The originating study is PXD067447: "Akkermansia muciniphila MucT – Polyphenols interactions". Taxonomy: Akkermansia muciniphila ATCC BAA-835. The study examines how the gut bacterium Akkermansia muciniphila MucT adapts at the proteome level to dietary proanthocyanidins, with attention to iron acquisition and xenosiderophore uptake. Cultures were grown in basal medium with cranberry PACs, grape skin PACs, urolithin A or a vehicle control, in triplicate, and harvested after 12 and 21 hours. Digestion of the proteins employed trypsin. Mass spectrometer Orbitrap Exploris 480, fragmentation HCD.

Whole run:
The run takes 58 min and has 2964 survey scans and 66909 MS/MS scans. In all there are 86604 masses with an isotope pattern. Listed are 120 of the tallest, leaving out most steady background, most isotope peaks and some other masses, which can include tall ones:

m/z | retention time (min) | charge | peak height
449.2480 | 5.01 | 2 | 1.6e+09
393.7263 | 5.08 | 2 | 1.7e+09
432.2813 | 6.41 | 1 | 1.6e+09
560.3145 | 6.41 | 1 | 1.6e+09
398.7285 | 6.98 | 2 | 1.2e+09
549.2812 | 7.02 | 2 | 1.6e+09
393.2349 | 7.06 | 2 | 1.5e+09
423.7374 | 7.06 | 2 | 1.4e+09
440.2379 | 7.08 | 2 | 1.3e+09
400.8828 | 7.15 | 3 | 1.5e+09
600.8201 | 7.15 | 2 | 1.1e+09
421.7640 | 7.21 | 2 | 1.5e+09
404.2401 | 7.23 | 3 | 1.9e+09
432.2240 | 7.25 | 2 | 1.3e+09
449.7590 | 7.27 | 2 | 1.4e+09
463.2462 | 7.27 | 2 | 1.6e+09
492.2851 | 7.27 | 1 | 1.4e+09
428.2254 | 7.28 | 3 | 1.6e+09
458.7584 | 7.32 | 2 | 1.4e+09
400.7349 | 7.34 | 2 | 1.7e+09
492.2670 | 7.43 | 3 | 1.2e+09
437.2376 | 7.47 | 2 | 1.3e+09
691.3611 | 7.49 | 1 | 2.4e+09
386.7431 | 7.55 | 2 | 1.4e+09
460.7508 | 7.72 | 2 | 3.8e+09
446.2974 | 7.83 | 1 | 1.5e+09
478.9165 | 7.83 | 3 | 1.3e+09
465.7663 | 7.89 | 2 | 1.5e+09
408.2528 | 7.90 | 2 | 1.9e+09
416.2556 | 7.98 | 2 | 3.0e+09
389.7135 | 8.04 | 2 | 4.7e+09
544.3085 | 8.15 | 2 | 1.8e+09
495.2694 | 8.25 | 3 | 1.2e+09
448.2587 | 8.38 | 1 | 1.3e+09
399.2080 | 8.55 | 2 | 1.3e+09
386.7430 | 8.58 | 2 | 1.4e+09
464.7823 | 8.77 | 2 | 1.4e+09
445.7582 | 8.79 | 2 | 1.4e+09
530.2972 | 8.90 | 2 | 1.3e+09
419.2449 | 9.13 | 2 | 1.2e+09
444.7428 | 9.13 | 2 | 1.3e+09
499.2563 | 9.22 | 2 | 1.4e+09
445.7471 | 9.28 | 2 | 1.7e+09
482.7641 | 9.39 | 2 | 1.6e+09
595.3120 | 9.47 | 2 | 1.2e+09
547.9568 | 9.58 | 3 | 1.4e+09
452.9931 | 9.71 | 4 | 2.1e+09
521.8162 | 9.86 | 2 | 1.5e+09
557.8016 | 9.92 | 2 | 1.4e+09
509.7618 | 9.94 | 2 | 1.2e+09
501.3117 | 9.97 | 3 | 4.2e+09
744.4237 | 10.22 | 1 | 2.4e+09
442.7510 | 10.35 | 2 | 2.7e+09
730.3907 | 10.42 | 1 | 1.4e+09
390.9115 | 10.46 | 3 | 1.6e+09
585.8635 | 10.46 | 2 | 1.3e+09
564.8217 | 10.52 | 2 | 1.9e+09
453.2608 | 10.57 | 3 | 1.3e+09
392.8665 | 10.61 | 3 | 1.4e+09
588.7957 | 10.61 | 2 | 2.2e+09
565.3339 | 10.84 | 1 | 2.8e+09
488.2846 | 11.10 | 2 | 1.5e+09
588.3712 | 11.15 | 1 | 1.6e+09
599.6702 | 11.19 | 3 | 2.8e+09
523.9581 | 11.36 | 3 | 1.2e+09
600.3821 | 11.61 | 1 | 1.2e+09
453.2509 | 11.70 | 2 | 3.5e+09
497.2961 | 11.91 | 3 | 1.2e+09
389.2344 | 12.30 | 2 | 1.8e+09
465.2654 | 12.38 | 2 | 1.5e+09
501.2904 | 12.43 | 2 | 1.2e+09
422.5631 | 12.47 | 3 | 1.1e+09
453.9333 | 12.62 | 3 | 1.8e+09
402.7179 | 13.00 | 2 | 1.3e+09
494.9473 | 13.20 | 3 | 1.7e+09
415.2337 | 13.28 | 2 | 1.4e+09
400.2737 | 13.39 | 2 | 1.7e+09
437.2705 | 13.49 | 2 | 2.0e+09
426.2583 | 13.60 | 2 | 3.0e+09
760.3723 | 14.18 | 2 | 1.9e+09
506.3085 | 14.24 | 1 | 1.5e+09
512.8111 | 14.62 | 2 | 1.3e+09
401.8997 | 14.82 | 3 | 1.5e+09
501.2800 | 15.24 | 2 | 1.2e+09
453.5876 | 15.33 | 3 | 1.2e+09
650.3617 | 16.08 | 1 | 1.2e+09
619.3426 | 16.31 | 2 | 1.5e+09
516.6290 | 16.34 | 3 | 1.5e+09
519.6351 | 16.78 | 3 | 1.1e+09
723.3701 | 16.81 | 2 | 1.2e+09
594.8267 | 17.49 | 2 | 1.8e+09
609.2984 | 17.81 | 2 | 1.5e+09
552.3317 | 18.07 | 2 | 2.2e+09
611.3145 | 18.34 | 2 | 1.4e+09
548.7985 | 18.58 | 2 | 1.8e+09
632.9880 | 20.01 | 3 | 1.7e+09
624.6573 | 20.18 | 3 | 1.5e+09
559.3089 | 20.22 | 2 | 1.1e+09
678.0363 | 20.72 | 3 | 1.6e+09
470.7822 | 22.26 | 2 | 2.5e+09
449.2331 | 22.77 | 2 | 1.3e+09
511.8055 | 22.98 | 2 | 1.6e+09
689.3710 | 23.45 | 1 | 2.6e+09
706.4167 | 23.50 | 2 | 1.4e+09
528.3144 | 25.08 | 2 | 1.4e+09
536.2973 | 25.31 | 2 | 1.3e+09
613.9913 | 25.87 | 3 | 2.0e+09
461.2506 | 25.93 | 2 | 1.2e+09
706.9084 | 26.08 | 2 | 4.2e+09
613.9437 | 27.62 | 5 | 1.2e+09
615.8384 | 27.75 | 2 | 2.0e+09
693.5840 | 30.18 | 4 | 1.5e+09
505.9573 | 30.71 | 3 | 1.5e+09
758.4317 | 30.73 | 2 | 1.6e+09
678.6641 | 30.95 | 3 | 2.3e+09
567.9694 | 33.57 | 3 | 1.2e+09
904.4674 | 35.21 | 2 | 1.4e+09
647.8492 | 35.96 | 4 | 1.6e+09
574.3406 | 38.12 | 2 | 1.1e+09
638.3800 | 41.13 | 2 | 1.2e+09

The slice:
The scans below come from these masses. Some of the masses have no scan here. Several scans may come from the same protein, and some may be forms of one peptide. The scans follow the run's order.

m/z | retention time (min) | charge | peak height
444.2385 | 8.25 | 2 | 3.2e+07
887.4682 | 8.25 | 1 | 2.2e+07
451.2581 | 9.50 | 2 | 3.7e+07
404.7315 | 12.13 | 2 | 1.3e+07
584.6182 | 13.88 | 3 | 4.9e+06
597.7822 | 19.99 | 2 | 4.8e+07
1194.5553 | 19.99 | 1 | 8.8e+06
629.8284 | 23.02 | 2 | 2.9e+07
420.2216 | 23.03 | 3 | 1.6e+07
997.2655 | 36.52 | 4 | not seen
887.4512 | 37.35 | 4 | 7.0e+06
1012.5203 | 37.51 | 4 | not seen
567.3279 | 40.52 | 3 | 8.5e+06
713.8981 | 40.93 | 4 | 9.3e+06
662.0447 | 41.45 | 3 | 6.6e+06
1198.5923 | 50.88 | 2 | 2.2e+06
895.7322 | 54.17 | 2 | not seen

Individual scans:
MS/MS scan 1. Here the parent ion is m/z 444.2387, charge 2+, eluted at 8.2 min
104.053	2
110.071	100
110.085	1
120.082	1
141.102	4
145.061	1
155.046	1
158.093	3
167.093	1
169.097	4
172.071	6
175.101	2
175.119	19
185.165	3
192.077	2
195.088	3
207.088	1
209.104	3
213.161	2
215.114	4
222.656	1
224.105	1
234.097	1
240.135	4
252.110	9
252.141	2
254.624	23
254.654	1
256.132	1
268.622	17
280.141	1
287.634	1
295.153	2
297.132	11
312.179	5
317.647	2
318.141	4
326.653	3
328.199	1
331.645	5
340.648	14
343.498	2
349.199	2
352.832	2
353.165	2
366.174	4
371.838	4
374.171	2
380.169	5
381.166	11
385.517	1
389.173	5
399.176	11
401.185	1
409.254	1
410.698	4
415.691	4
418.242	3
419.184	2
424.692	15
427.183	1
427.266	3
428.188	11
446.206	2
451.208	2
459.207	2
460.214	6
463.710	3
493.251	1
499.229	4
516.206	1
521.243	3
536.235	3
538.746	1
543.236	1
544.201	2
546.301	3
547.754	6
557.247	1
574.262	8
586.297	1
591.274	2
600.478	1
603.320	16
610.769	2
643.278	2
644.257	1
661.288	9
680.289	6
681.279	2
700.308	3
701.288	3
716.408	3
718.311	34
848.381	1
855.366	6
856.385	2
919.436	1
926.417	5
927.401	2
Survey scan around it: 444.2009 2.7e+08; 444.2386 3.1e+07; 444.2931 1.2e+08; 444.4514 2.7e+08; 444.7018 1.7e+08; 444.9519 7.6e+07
Best match: GNIGQATAR (probable)
Fragment assignments: y1 = 175.119; y6 = 603.320; b2 = 172.071; y1-NH3 = 158.093; y7 = 716.408; y4 = 418.242; y5 = 546.301; y6-NH3 = 586.297; b2-NH3 = 155.046
Probably co-isolated: HNFHGSPAAHGSMMHR (4+, m/z 444.20): b2 = 252.110; y2 = 312.179; b3 = 399.176; b4 = 536.235; y4 = 574.262; y5 = 661.288; b6 = 680.289; y6 = 718.311; b8 = 848.381; y7 = 855.366

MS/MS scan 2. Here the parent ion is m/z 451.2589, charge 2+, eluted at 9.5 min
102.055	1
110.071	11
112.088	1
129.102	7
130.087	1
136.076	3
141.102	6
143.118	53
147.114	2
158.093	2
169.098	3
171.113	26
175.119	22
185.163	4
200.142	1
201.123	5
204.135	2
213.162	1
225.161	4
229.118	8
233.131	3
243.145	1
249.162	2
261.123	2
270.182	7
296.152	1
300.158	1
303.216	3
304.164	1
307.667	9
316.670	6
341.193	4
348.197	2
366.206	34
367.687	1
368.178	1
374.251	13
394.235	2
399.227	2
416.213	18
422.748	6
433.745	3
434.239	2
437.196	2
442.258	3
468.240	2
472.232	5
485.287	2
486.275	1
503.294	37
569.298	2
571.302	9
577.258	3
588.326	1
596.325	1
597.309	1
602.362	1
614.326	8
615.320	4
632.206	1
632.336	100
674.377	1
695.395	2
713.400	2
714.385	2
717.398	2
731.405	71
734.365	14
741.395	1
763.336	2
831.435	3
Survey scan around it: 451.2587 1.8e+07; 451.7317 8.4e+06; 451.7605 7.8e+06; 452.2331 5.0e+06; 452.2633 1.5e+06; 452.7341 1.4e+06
Best match: GLVEEAKR (secure)
Fragment assignments: y5 = 632.336; y6 = 731.405; a2 = 143.118; y4 = 503.294; y6^2 = 366.206; b2 = 171.113; y1 = 175.119; y3 = 374.251; y5-H2O^2 = 307.667; y5-H2O = 614.326; VE internal = 229.118; b3 = 270.182; y5^2 = 316.670; y7^2 = 422.748; VE-CO internal = 201.123; LV-CO internal = 185.163; y2 = 303.216; p-H2O^2 = 442.258; y1-NH3 = 158.093; y6-NH3 = 714.385; y6-H2O = 713.400; b4 = 399.227; y4-H2O = 485.287; imm. E = 102.055; LV internal = 213.162; y4-H2O^2 = 243.145; imm. R-NH3 = 112.088
Probably co-isolated: APYVMHGK (2+, m/z 451.73): y1 = 147.114; b2 = 169.098; y2 = 204.135; y3 = 341.193; y4 = 472.232; y5 = 571.302; y6 = 734.365

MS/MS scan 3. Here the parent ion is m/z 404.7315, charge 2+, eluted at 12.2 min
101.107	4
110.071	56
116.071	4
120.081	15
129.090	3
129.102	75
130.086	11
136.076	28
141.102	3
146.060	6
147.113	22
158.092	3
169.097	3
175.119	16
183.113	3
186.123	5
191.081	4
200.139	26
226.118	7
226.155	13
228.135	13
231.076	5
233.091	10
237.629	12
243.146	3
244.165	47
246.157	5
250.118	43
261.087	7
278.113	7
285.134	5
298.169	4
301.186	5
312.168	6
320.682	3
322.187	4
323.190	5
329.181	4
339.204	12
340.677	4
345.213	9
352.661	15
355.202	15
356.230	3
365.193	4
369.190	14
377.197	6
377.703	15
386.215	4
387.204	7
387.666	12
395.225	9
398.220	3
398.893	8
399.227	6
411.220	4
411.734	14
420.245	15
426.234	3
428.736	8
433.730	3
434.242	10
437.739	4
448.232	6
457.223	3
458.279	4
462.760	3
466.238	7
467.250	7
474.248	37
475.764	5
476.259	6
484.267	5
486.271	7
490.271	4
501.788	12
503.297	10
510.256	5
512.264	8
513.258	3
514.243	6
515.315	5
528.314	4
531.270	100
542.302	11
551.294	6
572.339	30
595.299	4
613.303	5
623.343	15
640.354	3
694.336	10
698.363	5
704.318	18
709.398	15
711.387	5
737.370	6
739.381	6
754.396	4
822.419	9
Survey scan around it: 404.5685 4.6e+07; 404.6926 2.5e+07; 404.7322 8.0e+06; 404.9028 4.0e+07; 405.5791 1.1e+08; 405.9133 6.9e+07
Best match: no confident match
Some peaks fit a peptide that may have been co-isolated: KNIFHGGITPK (3+, m/z 404.57): y1 = 147.113; b2 = 243.146; y2 = 244.165; y3 = 345.213; b3 = 356.230; b4 = 503.297; y5 = 515.315; y6 = 572.339; b5 = 640.354; y7 = 709.398; b7 = 754.396

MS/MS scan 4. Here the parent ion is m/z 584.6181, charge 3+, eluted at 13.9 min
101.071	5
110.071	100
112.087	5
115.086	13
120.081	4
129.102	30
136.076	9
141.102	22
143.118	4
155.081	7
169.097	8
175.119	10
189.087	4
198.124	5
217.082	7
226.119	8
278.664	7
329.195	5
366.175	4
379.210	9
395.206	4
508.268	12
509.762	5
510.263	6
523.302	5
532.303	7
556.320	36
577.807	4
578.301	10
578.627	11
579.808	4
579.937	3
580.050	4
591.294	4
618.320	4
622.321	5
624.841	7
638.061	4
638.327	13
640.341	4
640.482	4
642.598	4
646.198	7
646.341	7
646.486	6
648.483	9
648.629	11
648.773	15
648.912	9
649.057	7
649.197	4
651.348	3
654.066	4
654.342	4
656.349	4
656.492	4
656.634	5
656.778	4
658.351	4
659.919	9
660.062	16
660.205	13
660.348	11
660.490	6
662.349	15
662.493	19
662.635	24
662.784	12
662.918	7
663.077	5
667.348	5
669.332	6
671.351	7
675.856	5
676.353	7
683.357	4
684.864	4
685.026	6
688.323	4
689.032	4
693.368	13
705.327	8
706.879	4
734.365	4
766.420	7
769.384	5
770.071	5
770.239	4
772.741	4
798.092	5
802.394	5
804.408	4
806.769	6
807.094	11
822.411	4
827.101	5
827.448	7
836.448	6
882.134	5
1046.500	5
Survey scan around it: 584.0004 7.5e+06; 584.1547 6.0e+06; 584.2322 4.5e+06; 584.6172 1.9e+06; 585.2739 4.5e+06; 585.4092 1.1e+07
Best match: EGDKKTYQMDPGNIR (probable)
Fragment assignments: y5 = 556.320; y1 = 175.119; imm. Y = 136.076; y5^2 = 278.664; y6 = 671.351; imm. Q = 101.071; imm. R-NH3 = 112.087; y7 = 802.394; b7 = 822.411

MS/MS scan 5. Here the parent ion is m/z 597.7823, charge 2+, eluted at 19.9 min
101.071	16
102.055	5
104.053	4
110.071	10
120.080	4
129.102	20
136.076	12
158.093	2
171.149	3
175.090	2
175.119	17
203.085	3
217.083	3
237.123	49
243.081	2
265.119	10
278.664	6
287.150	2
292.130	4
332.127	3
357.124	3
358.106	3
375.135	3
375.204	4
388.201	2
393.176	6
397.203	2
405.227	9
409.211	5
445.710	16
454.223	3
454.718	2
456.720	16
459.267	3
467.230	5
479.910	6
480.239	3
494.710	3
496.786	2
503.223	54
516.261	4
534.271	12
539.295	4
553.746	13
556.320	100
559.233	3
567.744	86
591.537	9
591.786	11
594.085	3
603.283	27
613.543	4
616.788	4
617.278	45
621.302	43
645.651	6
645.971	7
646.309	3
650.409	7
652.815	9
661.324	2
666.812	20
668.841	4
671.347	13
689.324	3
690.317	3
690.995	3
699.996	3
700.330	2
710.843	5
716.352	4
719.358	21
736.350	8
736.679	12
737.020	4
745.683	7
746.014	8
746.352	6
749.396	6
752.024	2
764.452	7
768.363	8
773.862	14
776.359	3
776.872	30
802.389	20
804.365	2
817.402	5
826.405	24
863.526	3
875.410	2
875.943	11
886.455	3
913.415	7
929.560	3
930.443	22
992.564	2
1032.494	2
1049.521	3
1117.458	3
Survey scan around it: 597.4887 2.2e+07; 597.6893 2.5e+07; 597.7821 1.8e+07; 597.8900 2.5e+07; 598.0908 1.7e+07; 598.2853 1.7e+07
Compared with scan 4, the neutral mass is about 557.28 Da lighter. The peaks in common include that scan's y1, y5, y5^2, y6 and y7.
Best match: TYQMDPGNIR (secure)
Fragment assignments: y5 = 556.320; a2 = 237.123; y8 = 930.443; y7 = 802.389; y1 = 175.119; y8-H2O^2 = 456.720; imm. Q = 101.071; y6 = 671.347; imm. Y = 136.076; b2 = 265.119; y8-NH3 = 913.415; y5^2 = 278.664; b3 = 393.176; imm. M = 104.053; y5-NH3 = 539.295; QMD internal = 375.135; y4 = 459.267; y1-NH3 = 158.093

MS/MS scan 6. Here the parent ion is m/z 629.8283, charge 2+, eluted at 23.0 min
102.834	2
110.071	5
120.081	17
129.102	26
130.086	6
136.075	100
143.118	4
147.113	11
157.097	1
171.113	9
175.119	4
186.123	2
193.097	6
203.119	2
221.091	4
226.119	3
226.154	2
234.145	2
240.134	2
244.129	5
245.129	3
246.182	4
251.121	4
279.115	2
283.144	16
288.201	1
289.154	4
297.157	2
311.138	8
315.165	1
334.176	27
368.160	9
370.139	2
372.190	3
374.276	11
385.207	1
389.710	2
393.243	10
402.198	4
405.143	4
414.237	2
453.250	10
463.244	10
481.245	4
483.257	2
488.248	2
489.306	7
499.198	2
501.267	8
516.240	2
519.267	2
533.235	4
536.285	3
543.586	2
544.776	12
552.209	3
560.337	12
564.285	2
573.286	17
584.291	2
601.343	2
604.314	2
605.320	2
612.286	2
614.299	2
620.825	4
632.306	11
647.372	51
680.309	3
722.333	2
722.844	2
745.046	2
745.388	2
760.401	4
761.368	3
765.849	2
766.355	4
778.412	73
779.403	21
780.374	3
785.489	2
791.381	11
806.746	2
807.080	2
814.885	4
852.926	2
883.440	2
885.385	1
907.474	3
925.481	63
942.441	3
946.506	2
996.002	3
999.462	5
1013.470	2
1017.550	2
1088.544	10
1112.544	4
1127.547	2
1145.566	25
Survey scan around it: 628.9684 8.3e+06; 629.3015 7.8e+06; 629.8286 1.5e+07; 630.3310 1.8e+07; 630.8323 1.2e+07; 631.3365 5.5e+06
Best match: LGYFMSADKVK (secure)
Fragment assignments: imm. Y = 136.075; y7 = 778.412; y8 = 925.481; y6 = 647.372; b3 = 334.176; y1-H2O = 129.102; y10 = 1145.566; imm. F = 120.081; y10^2 = 573.286; YF-CO internal = 283.144; y5 = 560.337; y9^2 = 544.776; y1 = 147.113; y3 = 374.276; y9 = 1088.544; a4 = 453.250; y8^2 = 463.244; GYF internal = 368.160; b2 = 171.113; YF internal = 311.138; y4 = 489.306; y1-NH3 = 130.086; GY-CO internal = 193.097; DK internal = 244.129; FM-CO internal = 251.121; y2 = 246.182; y7-H2O = 760.401; b4 = 481.245; SADK internal = 402.198; a2 = 143.118; MSAD internal = 405.143; b10 = 1112.544; GY internal = 221.091; p-H2O^2 = 620.825; y8-H2O = 907.474; FM internal = 279.115; ADKV internal = 414.237; y10-H2O = 1127.547; a5 = 584.291; b9 = 1013.470; GYFM internal = 499.198; b5 = 612.286; y10-H2O^2 = 564.285; y7^2 = 389.710; ADK internal = 315.165; b8 = 885.385

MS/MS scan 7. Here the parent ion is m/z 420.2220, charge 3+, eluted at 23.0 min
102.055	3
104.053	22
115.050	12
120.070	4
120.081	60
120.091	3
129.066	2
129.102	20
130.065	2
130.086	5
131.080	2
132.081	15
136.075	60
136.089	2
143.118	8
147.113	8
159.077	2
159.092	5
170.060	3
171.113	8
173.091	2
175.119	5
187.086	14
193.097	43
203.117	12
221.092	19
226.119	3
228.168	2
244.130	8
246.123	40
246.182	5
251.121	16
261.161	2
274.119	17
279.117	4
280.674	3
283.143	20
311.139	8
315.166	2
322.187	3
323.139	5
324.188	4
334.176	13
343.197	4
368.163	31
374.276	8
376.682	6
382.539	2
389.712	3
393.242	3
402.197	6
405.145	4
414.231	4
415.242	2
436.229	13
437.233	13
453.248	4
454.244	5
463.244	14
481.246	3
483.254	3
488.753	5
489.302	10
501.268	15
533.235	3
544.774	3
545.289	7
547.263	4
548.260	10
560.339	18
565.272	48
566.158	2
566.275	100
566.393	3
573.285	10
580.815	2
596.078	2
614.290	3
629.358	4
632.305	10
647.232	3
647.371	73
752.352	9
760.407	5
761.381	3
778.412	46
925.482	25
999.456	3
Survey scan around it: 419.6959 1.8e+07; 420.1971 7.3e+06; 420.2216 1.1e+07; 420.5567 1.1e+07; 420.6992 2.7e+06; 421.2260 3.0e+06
Same neutral mass as scan 6, at another charge and at about the same time. The peaks in common include that scan's y5, y6, y7, y7^2, y8, y8^2, y9^2 and y10^2.
Best match: LGYFMSADKVK (secure)
Fragment assignments: y6 = 647.371; imm. Y = 136.075; imm. F = 120.081; y7 = 778.412; GY-CO internal = 193.097; GYF internal = 368.163; y8 = 925.482; imm. M = 104.053; YF-CO internal = 283.143; y1-H2O = 129.102; GY internal = 221.092; y5 = 560.339; FM-CO internal = 251.121; y8^2 = 463.244; b3 = 334.176; y4 = 489.302; b10-NH3^2 = 548.260; y10^2 = 573.285; b7-H2O = 752.352; a2 = 143.118; YF internal = 311.139; b2 = 171.113; DK internal = 244.130; y3 = 374.276; y1 = 147.113; SADK internal = 402.197; y7-H2O = 760.407; y8-H2O^2 = 454.244; y2 = 246.182; y1-NH3 = 130.086; a4 = 453.248; y6-H2O = 629.358; MSAD internal = 405.145; FM internal = 279.117; y6^2 = 324.188; DKV internal = 343.197; y9^2 = 544.774; b4 = 481.246; y7^2 = 389.712; y7-NH3 = 761.381; y5^2 = 280.674; ADK internal = 315.166; SA-CO internal = 131.080; SA internal = 159.077

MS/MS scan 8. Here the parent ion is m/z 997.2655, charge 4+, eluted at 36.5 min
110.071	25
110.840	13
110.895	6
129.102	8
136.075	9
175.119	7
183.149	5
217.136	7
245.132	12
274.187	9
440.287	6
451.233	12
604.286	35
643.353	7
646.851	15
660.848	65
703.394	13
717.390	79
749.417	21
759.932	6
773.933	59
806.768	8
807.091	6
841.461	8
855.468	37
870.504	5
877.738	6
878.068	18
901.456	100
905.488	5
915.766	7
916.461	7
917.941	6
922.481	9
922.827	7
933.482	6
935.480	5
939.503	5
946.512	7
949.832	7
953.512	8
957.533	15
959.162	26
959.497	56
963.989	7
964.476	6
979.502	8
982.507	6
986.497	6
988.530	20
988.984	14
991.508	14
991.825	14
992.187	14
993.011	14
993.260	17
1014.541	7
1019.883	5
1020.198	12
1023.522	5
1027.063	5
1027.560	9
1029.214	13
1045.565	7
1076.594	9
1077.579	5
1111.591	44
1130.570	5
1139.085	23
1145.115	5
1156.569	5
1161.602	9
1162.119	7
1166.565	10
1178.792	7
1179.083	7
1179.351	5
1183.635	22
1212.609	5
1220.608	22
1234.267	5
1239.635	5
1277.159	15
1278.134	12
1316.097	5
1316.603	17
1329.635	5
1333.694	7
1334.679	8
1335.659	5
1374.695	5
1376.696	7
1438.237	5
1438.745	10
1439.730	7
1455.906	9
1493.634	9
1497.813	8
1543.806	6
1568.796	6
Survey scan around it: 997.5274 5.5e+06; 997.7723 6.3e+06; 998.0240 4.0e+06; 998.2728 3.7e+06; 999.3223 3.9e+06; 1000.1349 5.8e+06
Best match: GLIRETSLSPEHLIYPVFVHEGTGNQPIPSLPGC(+71.04)TR (favoured)
Fragment assignments: y8 = 901.456; b13^2 = 717.390; b12^2 = 660.848; b14^2 = 773.933; b26^3 isotope = 959.497; y10 = 1111.591; b15^2 = 855.468; y5 = 604.286; b26^3 = 959.162; imm. H = 110.071; y21^2 = 1139.085; b11 = 1183.635; y22^2 = 1220.608; p-NH3^4 isotope = 993.260; b9 = 957.533; y23^2 = 1277.159; p-NH3^4 = 993.011; b27^3 = 991.508; b28^3 = 1029.214; y8^2 = 451.233; b26^2 isotope = 1438.745; b19^2 = 1076.594; b18^2 isotope = 1027.560; imm. Y = 136.075; b17^2 = 953.512; b21^3 = 806.768; b25^3 = 916.461; y9 = 1014.541; y24^2 = 1333.694; y1 = 175.119; y17^2 = 917.941; y15 = 1568.796; b8 = 870.504; b18^2 = 1027.063; b20^2 = 1145.115; y21-NH3^2 = 1130.570; y11 = 1239.635; b26^2 = 1438.237

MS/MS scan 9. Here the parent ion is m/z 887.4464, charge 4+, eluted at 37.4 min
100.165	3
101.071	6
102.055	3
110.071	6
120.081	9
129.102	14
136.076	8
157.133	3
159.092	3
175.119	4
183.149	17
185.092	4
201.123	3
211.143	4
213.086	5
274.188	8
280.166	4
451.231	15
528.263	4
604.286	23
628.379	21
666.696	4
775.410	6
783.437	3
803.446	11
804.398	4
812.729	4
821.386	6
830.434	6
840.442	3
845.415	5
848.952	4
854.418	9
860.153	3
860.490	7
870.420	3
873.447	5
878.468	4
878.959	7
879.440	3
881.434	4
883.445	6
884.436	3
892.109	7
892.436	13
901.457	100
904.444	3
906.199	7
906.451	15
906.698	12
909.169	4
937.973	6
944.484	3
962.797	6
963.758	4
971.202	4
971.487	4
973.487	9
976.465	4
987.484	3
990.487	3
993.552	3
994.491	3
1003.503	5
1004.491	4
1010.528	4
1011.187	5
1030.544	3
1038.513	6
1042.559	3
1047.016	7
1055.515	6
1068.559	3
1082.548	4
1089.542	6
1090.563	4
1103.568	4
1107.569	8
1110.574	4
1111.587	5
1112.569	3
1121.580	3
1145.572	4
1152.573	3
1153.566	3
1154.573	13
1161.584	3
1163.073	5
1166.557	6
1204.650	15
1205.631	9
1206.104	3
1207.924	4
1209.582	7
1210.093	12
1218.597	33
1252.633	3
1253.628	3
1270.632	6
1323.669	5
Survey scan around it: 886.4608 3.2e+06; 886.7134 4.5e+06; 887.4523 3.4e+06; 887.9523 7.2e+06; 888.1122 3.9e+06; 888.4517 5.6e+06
Best match: ETSLSPEHLIYPVFVHEGTGNQPIPSLPGC(+71.04)TR (outside chance)
Fragment assignments: y8 = 901.457; b22^2 = 1218.597; y5 = 604.286; PI-CO internal = 183.149; y8^2 = 451.231; b21^2 = 1154.573; b22-NH3^2 = 1210.093; imm. F = 120.081; imm. Y = 136.076; b10 = 1107.569; b22-H2O^2 = 1209.582; b11 = 1270.632; b10-H2O = 1089.542; imm. Q = 101.071; imm. H = 110.071; y8-H2O = 883.445; y10 = 1111.587; b2-H2O = 213.086; b24^2 = 1323.669; SP internal = 185.092; b22^3 = 812.729; y1 = 175.119; y7 = 804.398; b21-H2O^2 = 1145.572; y20^2 = 1090.563; PI internal = 211.143; b9-H2O = 976.465; y27^3 = 1010.528; b11-H2O isotope = 1253.628; SL internal = 201.123; b11-H2O = 1252.633; a1 = 102.055; b9 = 994.491; y8-NH3 = 884.436

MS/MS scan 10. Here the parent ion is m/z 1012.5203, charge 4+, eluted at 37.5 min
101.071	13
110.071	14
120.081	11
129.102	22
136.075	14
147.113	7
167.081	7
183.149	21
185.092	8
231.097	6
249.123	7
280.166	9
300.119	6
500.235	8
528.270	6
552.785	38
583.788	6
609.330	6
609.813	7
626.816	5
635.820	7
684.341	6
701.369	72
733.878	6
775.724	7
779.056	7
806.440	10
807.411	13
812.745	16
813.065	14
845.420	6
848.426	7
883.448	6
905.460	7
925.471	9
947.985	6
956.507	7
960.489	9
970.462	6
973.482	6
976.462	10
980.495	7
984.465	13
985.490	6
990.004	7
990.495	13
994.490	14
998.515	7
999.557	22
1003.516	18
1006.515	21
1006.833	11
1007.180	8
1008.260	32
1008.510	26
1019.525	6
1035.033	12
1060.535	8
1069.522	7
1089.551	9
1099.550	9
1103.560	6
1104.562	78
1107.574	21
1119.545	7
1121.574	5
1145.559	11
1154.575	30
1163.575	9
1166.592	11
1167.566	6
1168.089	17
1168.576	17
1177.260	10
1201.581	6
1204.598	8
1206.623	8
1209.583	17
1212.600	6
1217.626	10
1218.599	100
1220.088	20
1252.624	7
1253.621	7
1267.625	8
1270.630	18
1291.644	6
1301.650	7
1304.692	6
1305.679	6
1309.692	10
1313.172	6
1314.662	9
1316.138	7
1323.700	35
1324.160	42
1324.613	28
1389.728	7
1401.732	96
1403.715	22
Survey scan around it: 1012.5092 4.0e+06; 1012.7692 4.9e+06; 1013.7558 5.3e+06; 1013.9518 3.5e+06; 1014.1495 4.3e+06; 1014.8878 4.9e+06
Best match: ETSLSPEHLIYPVFVHEGTGNQPIPSLPGC(+71.04)TRWSVK (favoured)
Fragment assignments: b22^2 = 1218.599; y12 = 1401.732; y9 = 1104.562; y12^2 = 701.369; y9^2 = 552.785; p-NH3^4 = 1008.260; b21^2 = 1154.575; p-NH3^4 isotope = 1008.510; y1-H2O = 129.102; y18^2 = 1006.515; b10 = 1107.574; b11 = 1270.630; b22-H2O^2 = 1209.583; y21^2 = 1168.089; b22^3 = 812.745; b9 = 994.490; imm. H = 110.071; imm. Y = 136.075; b14^2 = 807.411; imm. Q = 101.071; y8-NH3 = 990.495; y19^2 = 1035.033; b21-H2O^2 = 1145.559; imm. F = 120.081; y31^3 = 1177.260; y14^2 = 806.440; b9-H2O = 976.462; y10 = 1217.626; b16^2 = 925.471; y20^2 = 1099.550; b24-H2O^2 = 1314.662; b10-H2O = 1089.551; SP internal = 185.092; b5-H2O = 500.235; SP-H2O internal = 167.081; b11-H2O isotope = 1253.621; b11-H2O = 1252.624; y21^3 = 779.056; y1 = 147.113; b17^2 = 990.004; b11^2 = 635.820; b12^2 = 684.341; b2 = 231.097; y10^2 = 609.330; b13^2 = 733.878; y11 = 1304.692; b3-H2O = 300.119; b11-H2O^2 = 626.816

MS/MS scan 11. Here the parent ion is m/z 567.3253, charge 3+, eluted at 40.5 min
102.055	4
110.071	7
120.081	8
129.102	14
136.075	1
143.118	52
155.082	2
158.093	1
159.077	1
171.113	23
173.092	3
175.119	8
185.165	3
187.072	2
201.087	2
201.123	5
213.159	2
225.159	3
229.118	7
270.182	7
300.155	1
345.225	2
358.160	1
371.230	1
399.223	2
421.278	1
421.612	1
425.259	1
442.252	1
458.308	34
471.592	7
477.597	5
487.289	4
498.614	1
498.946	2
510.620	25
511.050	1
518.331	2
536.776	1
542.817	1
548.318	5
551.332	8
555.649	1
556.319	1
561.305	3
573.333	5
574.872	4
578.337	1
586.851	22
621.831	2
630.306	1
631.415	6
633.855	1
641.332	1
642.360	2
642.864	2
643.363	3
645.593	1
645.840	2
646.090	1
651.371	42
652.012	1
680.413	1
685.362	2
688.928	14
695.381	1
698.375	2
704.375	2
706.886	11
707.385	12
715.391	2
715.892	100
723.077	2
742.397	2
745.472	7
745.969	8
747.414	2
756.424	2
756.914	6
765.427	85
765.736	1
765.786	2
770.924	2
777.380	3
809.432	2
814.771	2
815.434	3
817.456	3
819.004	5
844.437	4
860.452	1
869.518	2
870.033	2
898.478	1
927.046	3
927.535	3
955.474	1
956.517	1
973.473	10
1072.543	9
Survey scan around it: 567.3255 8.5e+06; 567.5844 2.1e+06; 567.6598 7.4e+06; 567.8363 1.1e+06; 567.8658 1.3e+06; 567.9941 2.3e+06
Against scan 2, this peptide measures about 798.45 Da heavier. The peaks in common include scan 2's b2, b3, b4 and y1. Shifted by that mass, divided by the ion's charge: scan 2's y5^2 to 715.892 (y12^2 here), y6^2 to 765.427 (y13^2 here).
Best match: GLVEEAKRLMDLGIR (secure)
Fragment assignments: y12^2 = 715.892; y13^2 = 765.427; a2 = 143.118; y11^2 = 651.371; y4 = 458.308; y13^3 = 510.620; b2 = 171.113; y10^2 = 586.851; y12-NH3^2 = 707.385; b13^2 = 706.886; y1 = 175.119; y9^2 = 551.332; VE internal = 229.118; b3 = 270.182; y13-NH3^2 = 756.914; VE-CO internal = 201.123; y14^3 = 548.318; y5 = 573.333; y12^3 = 477.597; imm. E = 102.055; y8^2 = 487.289; y7 = 817.456; LV-CO internal = 185.165; y11-NH3^2 isotope = 643.363; EA-CO internal = 173.092; y11-NH3^2 = 642.864; y13-H2O^2 = 756.424; y11-H2O^2 = 642.360; b13-NH3^2 = 698.375; y3 = 345.225; y6 = 704.375; LV internal = 213.159; b11^2 = 621.831; EA internal = 201.087; b4 = 399.223; VEE internal = 358.160; a4 = 371.230; y1-NH3 = 158.093; b8^2 = 442.252; y9-NH3^2 = 542.817; y10-NH3^2 = 578.337

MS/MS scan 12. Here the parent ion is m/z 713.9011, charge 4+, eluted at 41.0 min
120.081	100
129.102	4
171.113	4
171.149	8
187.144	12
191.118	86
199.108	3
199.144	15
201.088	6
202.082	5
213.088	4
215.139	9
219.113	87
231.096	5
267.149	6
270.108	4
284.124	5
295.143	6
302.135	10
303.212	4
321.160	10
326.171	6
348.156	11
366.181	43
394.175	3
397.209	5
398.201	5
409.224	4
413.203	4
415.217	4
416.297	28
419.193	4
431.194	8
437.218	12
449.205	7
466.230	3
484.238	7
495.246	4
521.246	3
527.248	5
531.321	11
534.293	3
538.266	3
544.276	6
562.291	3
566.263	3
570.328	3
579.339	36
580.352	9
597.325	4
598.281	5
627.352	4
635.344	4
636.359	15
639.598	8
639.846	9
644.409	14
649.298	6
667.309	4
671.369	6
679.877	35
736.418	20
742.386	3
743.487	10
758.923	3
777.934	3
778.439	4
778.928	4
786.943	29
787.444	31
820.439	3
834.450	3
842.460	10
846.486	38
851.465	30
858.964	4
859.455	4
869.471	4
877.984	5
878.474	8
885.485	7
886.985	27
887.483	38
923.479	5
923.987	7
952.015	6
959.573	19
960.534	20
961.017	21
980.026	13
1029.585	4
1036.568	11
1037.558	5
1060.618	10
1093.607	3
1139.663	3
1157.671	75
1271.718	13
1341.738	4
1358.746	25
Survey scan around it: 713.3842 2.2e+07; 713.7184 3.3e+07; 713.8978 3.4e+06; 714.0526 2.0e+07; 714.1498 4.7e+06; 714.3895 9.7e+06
Best match: VVVPGDTLIIEAELTKMRGNIGQATAR (probable)
Fragment assignments: b2 = 199.144; y18^2 = 980.026; y19^2 = 1036.568; y24^4 isotope = 639.846; a2 = 171.149; y24^4 = 639.598; y17^2 isotope = 923.987; y25^3 = 885.485; y17^2 = 923.479; y16^2 = 858.964; y14^2 = 758.923
Probably co-isolated: AFFAETISNPTLCVLDIRK (3+, m/z 713.38): b2 = 219.113; y2 = 303.212; b3 = 366.181; y3 = 416.297; b4 = 437.218; y4 = 531.321; b5 = 566.263; y5 = 644.409; b6 = 667.309; y7 = 846.486; y8 = 959.573; y9 = 1060.618; y10 = 1157.671; y11 = 1271.718; y12 = 1358.746

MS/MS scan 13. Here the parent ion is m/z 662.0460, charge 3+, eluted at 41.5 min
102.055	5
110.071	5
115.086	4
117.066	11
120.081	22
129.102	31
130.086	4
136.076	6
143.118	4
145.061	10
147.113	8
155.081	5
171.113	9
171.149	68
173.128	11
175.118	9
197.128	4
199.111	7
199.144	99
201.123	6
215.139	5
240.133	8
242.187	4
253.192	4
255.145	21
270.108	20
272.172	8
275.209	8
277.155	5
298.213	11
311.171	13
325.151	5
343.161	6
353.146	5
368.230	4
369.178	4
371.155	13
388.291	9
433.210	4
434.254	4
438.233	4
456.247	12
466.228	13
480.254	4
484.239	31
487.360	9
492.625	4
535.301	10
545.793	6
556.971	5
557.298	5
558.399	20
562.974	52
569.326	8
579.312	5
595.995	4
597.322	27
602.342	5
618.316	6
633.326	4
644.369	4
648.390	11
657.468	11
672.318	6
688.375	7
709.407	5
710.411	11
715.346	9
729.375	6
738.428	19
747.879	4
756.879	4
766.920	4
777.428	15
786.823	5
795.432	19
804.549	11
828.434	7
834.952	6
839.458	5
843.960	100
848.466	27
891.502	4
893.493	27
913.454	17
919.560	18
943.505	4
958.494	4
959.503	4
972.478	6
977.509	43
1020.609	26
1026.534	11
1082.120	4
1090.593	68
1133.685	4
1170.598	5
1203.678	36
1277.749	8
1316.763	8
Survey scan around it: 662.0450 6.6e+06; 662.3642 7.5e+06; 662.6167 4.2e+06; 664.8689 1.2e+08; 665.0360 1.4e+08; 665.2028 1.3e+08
Against scan 12, the neutral mass is about 868.46 Da lighter. Recurring here: that scan's b2. Shifted by that mass, divided by the ion's charge: scan 12's y19^2 to 602.342 (y10^2 here), y25^3 to 595.995 (y16^3 here).
Best match: VVVPGDTLIIEAELTKMR (secure)
Fragment assignments: y15^2 = 843.960; b2 = 199.144; a2 = 171.149; y9 = 1090.593; y15^3 = 562.974; y8 = 977.509; y10 = 1203.678; PGDTL internal = 484.239; y16^2 = 893.493; y7 = 848.466; PGDTLI internal = 597.322; PGD internal = 270.108; y14^2 = 795.432; y6 = 777.428; PGDT internal = 371.155; b3 = 298.213; y5 = 648.390; y4 = 535.301; y1 = 175.118; y11 = 1316.763; y15-H2O^2 = 834.952; y12^2 = 709.407; y10^2 = 602.342; PG internal = 155.081; imm. E = 102.055; TL internal = 215.139; y3 = 434.254; y8-H2O^2 = 480.254; y16^3 = 595.995; y13^2 = 766.920; y8-H2O = 959.503; VPGD internal = 369.178; VP internal = 197.128

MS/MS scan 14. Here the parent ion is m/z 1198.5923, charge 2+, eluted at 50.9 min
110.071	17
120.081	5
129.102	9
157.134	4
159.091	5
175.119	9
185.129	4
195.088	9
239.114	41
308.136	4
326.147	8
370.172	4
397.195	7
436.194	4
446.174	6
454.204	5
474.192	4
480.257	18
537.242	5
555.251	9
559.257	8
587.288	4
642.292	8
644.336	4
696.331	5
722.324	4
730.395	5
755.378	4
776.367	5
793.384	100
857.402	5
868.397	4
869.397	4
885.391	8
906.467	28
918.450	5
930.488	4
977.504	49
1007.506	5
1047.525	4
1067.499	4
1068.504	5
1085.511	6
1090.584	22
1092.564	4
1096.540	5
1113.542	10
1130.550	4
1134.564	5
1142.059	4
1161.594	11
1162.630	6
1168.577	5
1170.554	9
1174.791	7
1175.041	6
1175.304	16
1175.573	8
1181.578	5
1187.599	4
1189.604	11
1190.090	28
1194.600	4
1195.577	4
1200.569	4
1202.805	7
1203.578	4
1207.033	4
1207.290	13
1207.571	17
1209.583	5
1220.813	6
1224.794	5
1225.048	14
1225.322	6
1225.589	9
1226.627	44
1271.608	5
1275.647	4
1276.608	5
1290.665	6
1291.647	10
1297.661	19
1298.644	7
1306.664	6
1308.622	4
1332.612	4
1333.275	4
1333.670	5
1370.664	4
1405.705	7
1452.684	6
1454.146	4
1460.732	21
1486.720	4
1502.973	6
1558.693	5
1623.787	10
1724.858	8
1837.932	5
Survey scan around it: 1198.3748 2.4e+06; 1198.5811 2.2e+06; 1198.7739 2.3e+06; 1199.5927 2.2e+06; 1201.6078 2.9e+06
Best match: AGADMILTYYAPQAAEWLQQR (secure)
Fragment assignments: y10 = 1226.627; p-NH3^2 = 1190.090; y12 = 1460.732; y11 = 1297.661; p-H2O^2 = 1189.604; y13 = 1623.787; b11 = 1170.554; y1 = 175.119; y14 = 1724.858; b6 = 559.257; b5 = 446.174; b9-H2O = 918.450; y10-NH3 = 1209.583; y5 = 730.395; y15 = 1837.932; y19^2 = 1134.564; imm. W = 159.091; y7 = 930.488; b8-H2O = 755.378

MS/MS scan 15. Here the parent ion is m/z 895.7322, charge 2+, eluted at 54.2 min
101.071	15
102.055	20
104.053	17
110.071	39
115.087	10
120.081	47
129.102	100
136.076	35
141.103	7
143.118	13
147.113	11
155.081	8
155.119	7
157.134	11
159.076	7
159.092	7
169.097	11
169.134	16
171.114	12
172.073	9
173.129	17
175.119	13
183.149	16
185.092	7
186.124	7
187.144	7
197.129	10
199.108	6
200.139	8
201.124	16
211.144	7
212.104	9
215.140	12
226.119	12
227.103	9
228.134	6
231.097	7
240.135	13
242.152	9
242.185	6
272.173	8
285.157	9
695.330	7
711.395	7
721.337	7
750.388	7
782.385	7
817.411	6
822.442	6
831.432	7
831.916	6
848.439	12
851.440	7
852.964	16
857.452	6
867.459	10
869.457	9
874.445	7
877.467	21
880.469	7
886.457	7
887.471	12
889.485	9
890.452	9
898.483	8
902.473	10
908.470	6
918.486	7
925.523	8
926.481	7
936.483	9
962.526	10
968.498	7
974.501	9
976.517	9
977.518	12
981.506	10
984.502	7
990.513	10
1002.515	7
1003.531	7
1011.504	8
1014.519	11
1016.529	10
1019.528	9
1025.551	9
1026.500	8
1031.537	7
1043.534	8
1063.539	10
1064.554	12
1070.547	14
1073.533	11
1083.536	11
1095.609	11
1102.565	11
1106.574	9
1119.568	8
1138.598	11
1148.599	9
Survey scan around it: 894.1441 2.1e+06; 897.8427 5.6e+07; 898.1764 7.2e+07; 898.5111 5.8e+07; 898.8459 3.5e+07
Best match: no peptide assigned

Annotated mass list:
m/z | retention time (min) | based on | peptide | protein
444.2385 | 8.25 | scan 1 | GNIGQATAR | lpxC
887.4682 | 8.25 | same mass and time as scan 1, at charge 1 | GNIGQATAR | lpxC
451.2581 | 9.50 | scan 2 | GLVEEAKR | Delta-aminolevulinic acid dehydratase (B2UMJ2)
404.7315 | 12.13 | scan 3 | unassigned | -
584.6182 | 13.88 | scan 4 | EGDKKTYQMDPGNIR | Delta-aminolevulinic acid dehydratase (B2UMJ2)
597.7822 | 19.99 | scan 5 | TYQMDPGNIR | Delta-aminolevulinic acid dehydratase (B2UMJ2)
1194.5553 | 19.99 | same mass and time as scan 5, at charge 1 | TYQMDPGNIR | Delta-aminolevulinic acid dehydratase (B2UMJ2)
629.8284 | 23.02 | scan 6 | LGYFMSADKVK | lpxC
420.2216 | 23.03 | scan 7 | LGYFMSADKVK | lpxC
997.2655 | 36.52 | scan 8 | GLIRETSLSPEHLIYPVFVHEGTGNQPIPSLPGC(+71.04)TR (uncertain) | Delta-aminolevulinic acid dehydratase (B2UMJ2), if the peptide is right
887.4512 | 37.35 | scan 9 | ETSLSPEHLIYPVFVHEGTGNQPIPSLPGC(+71.04)TR (only a guess) | Delta-aminolevulinic acid dehydratase (B2UMJ2), if the peptide is right
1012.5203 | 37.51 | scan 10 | ETSLSPEHLIYPVFVHEGTGNQPIPSLPGC(+71.04)TRWSVK (uncertain) | Delta-aminolevulinic acid dehydratase (B2UMJ2), if the peptide is right
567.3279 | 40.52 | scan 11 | GLVEEAKRLMDLGIR | Delta-aminolevulinic acid dehydratase (B2UMJ2)
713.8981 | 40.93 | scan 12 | VVVPGDTLIIEAELTKMRGNIGQATAR | lpxC
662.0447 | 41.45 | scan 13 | VVVPGDTLIIEAELTKMR | lpxC
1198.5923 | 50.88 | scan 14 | AGADMILTYYAPQAAEWLQQR | Delta-aminolevulinic acid dehydratase (B2UMJ2)
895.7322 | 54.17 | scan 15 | unassigned | -

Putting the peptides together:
- Scans 1, 6, 7, 12 and 13: 4 peptides of Multifunctional fusion protein (lpxC, B2UNL5). These scans cover residues 378-388 and 392-418 of its 438 residues.
- Scans 2, 4, 5, 11 and 14: 5 peptides of Delta-aminolevulinic acid dehydratase (Amuc_1730, B2UMJ2). These scans cover residues 59-73, 220-234 and 311-331 of its 331 residues. Scans 8, 9 and 10 may belong here too.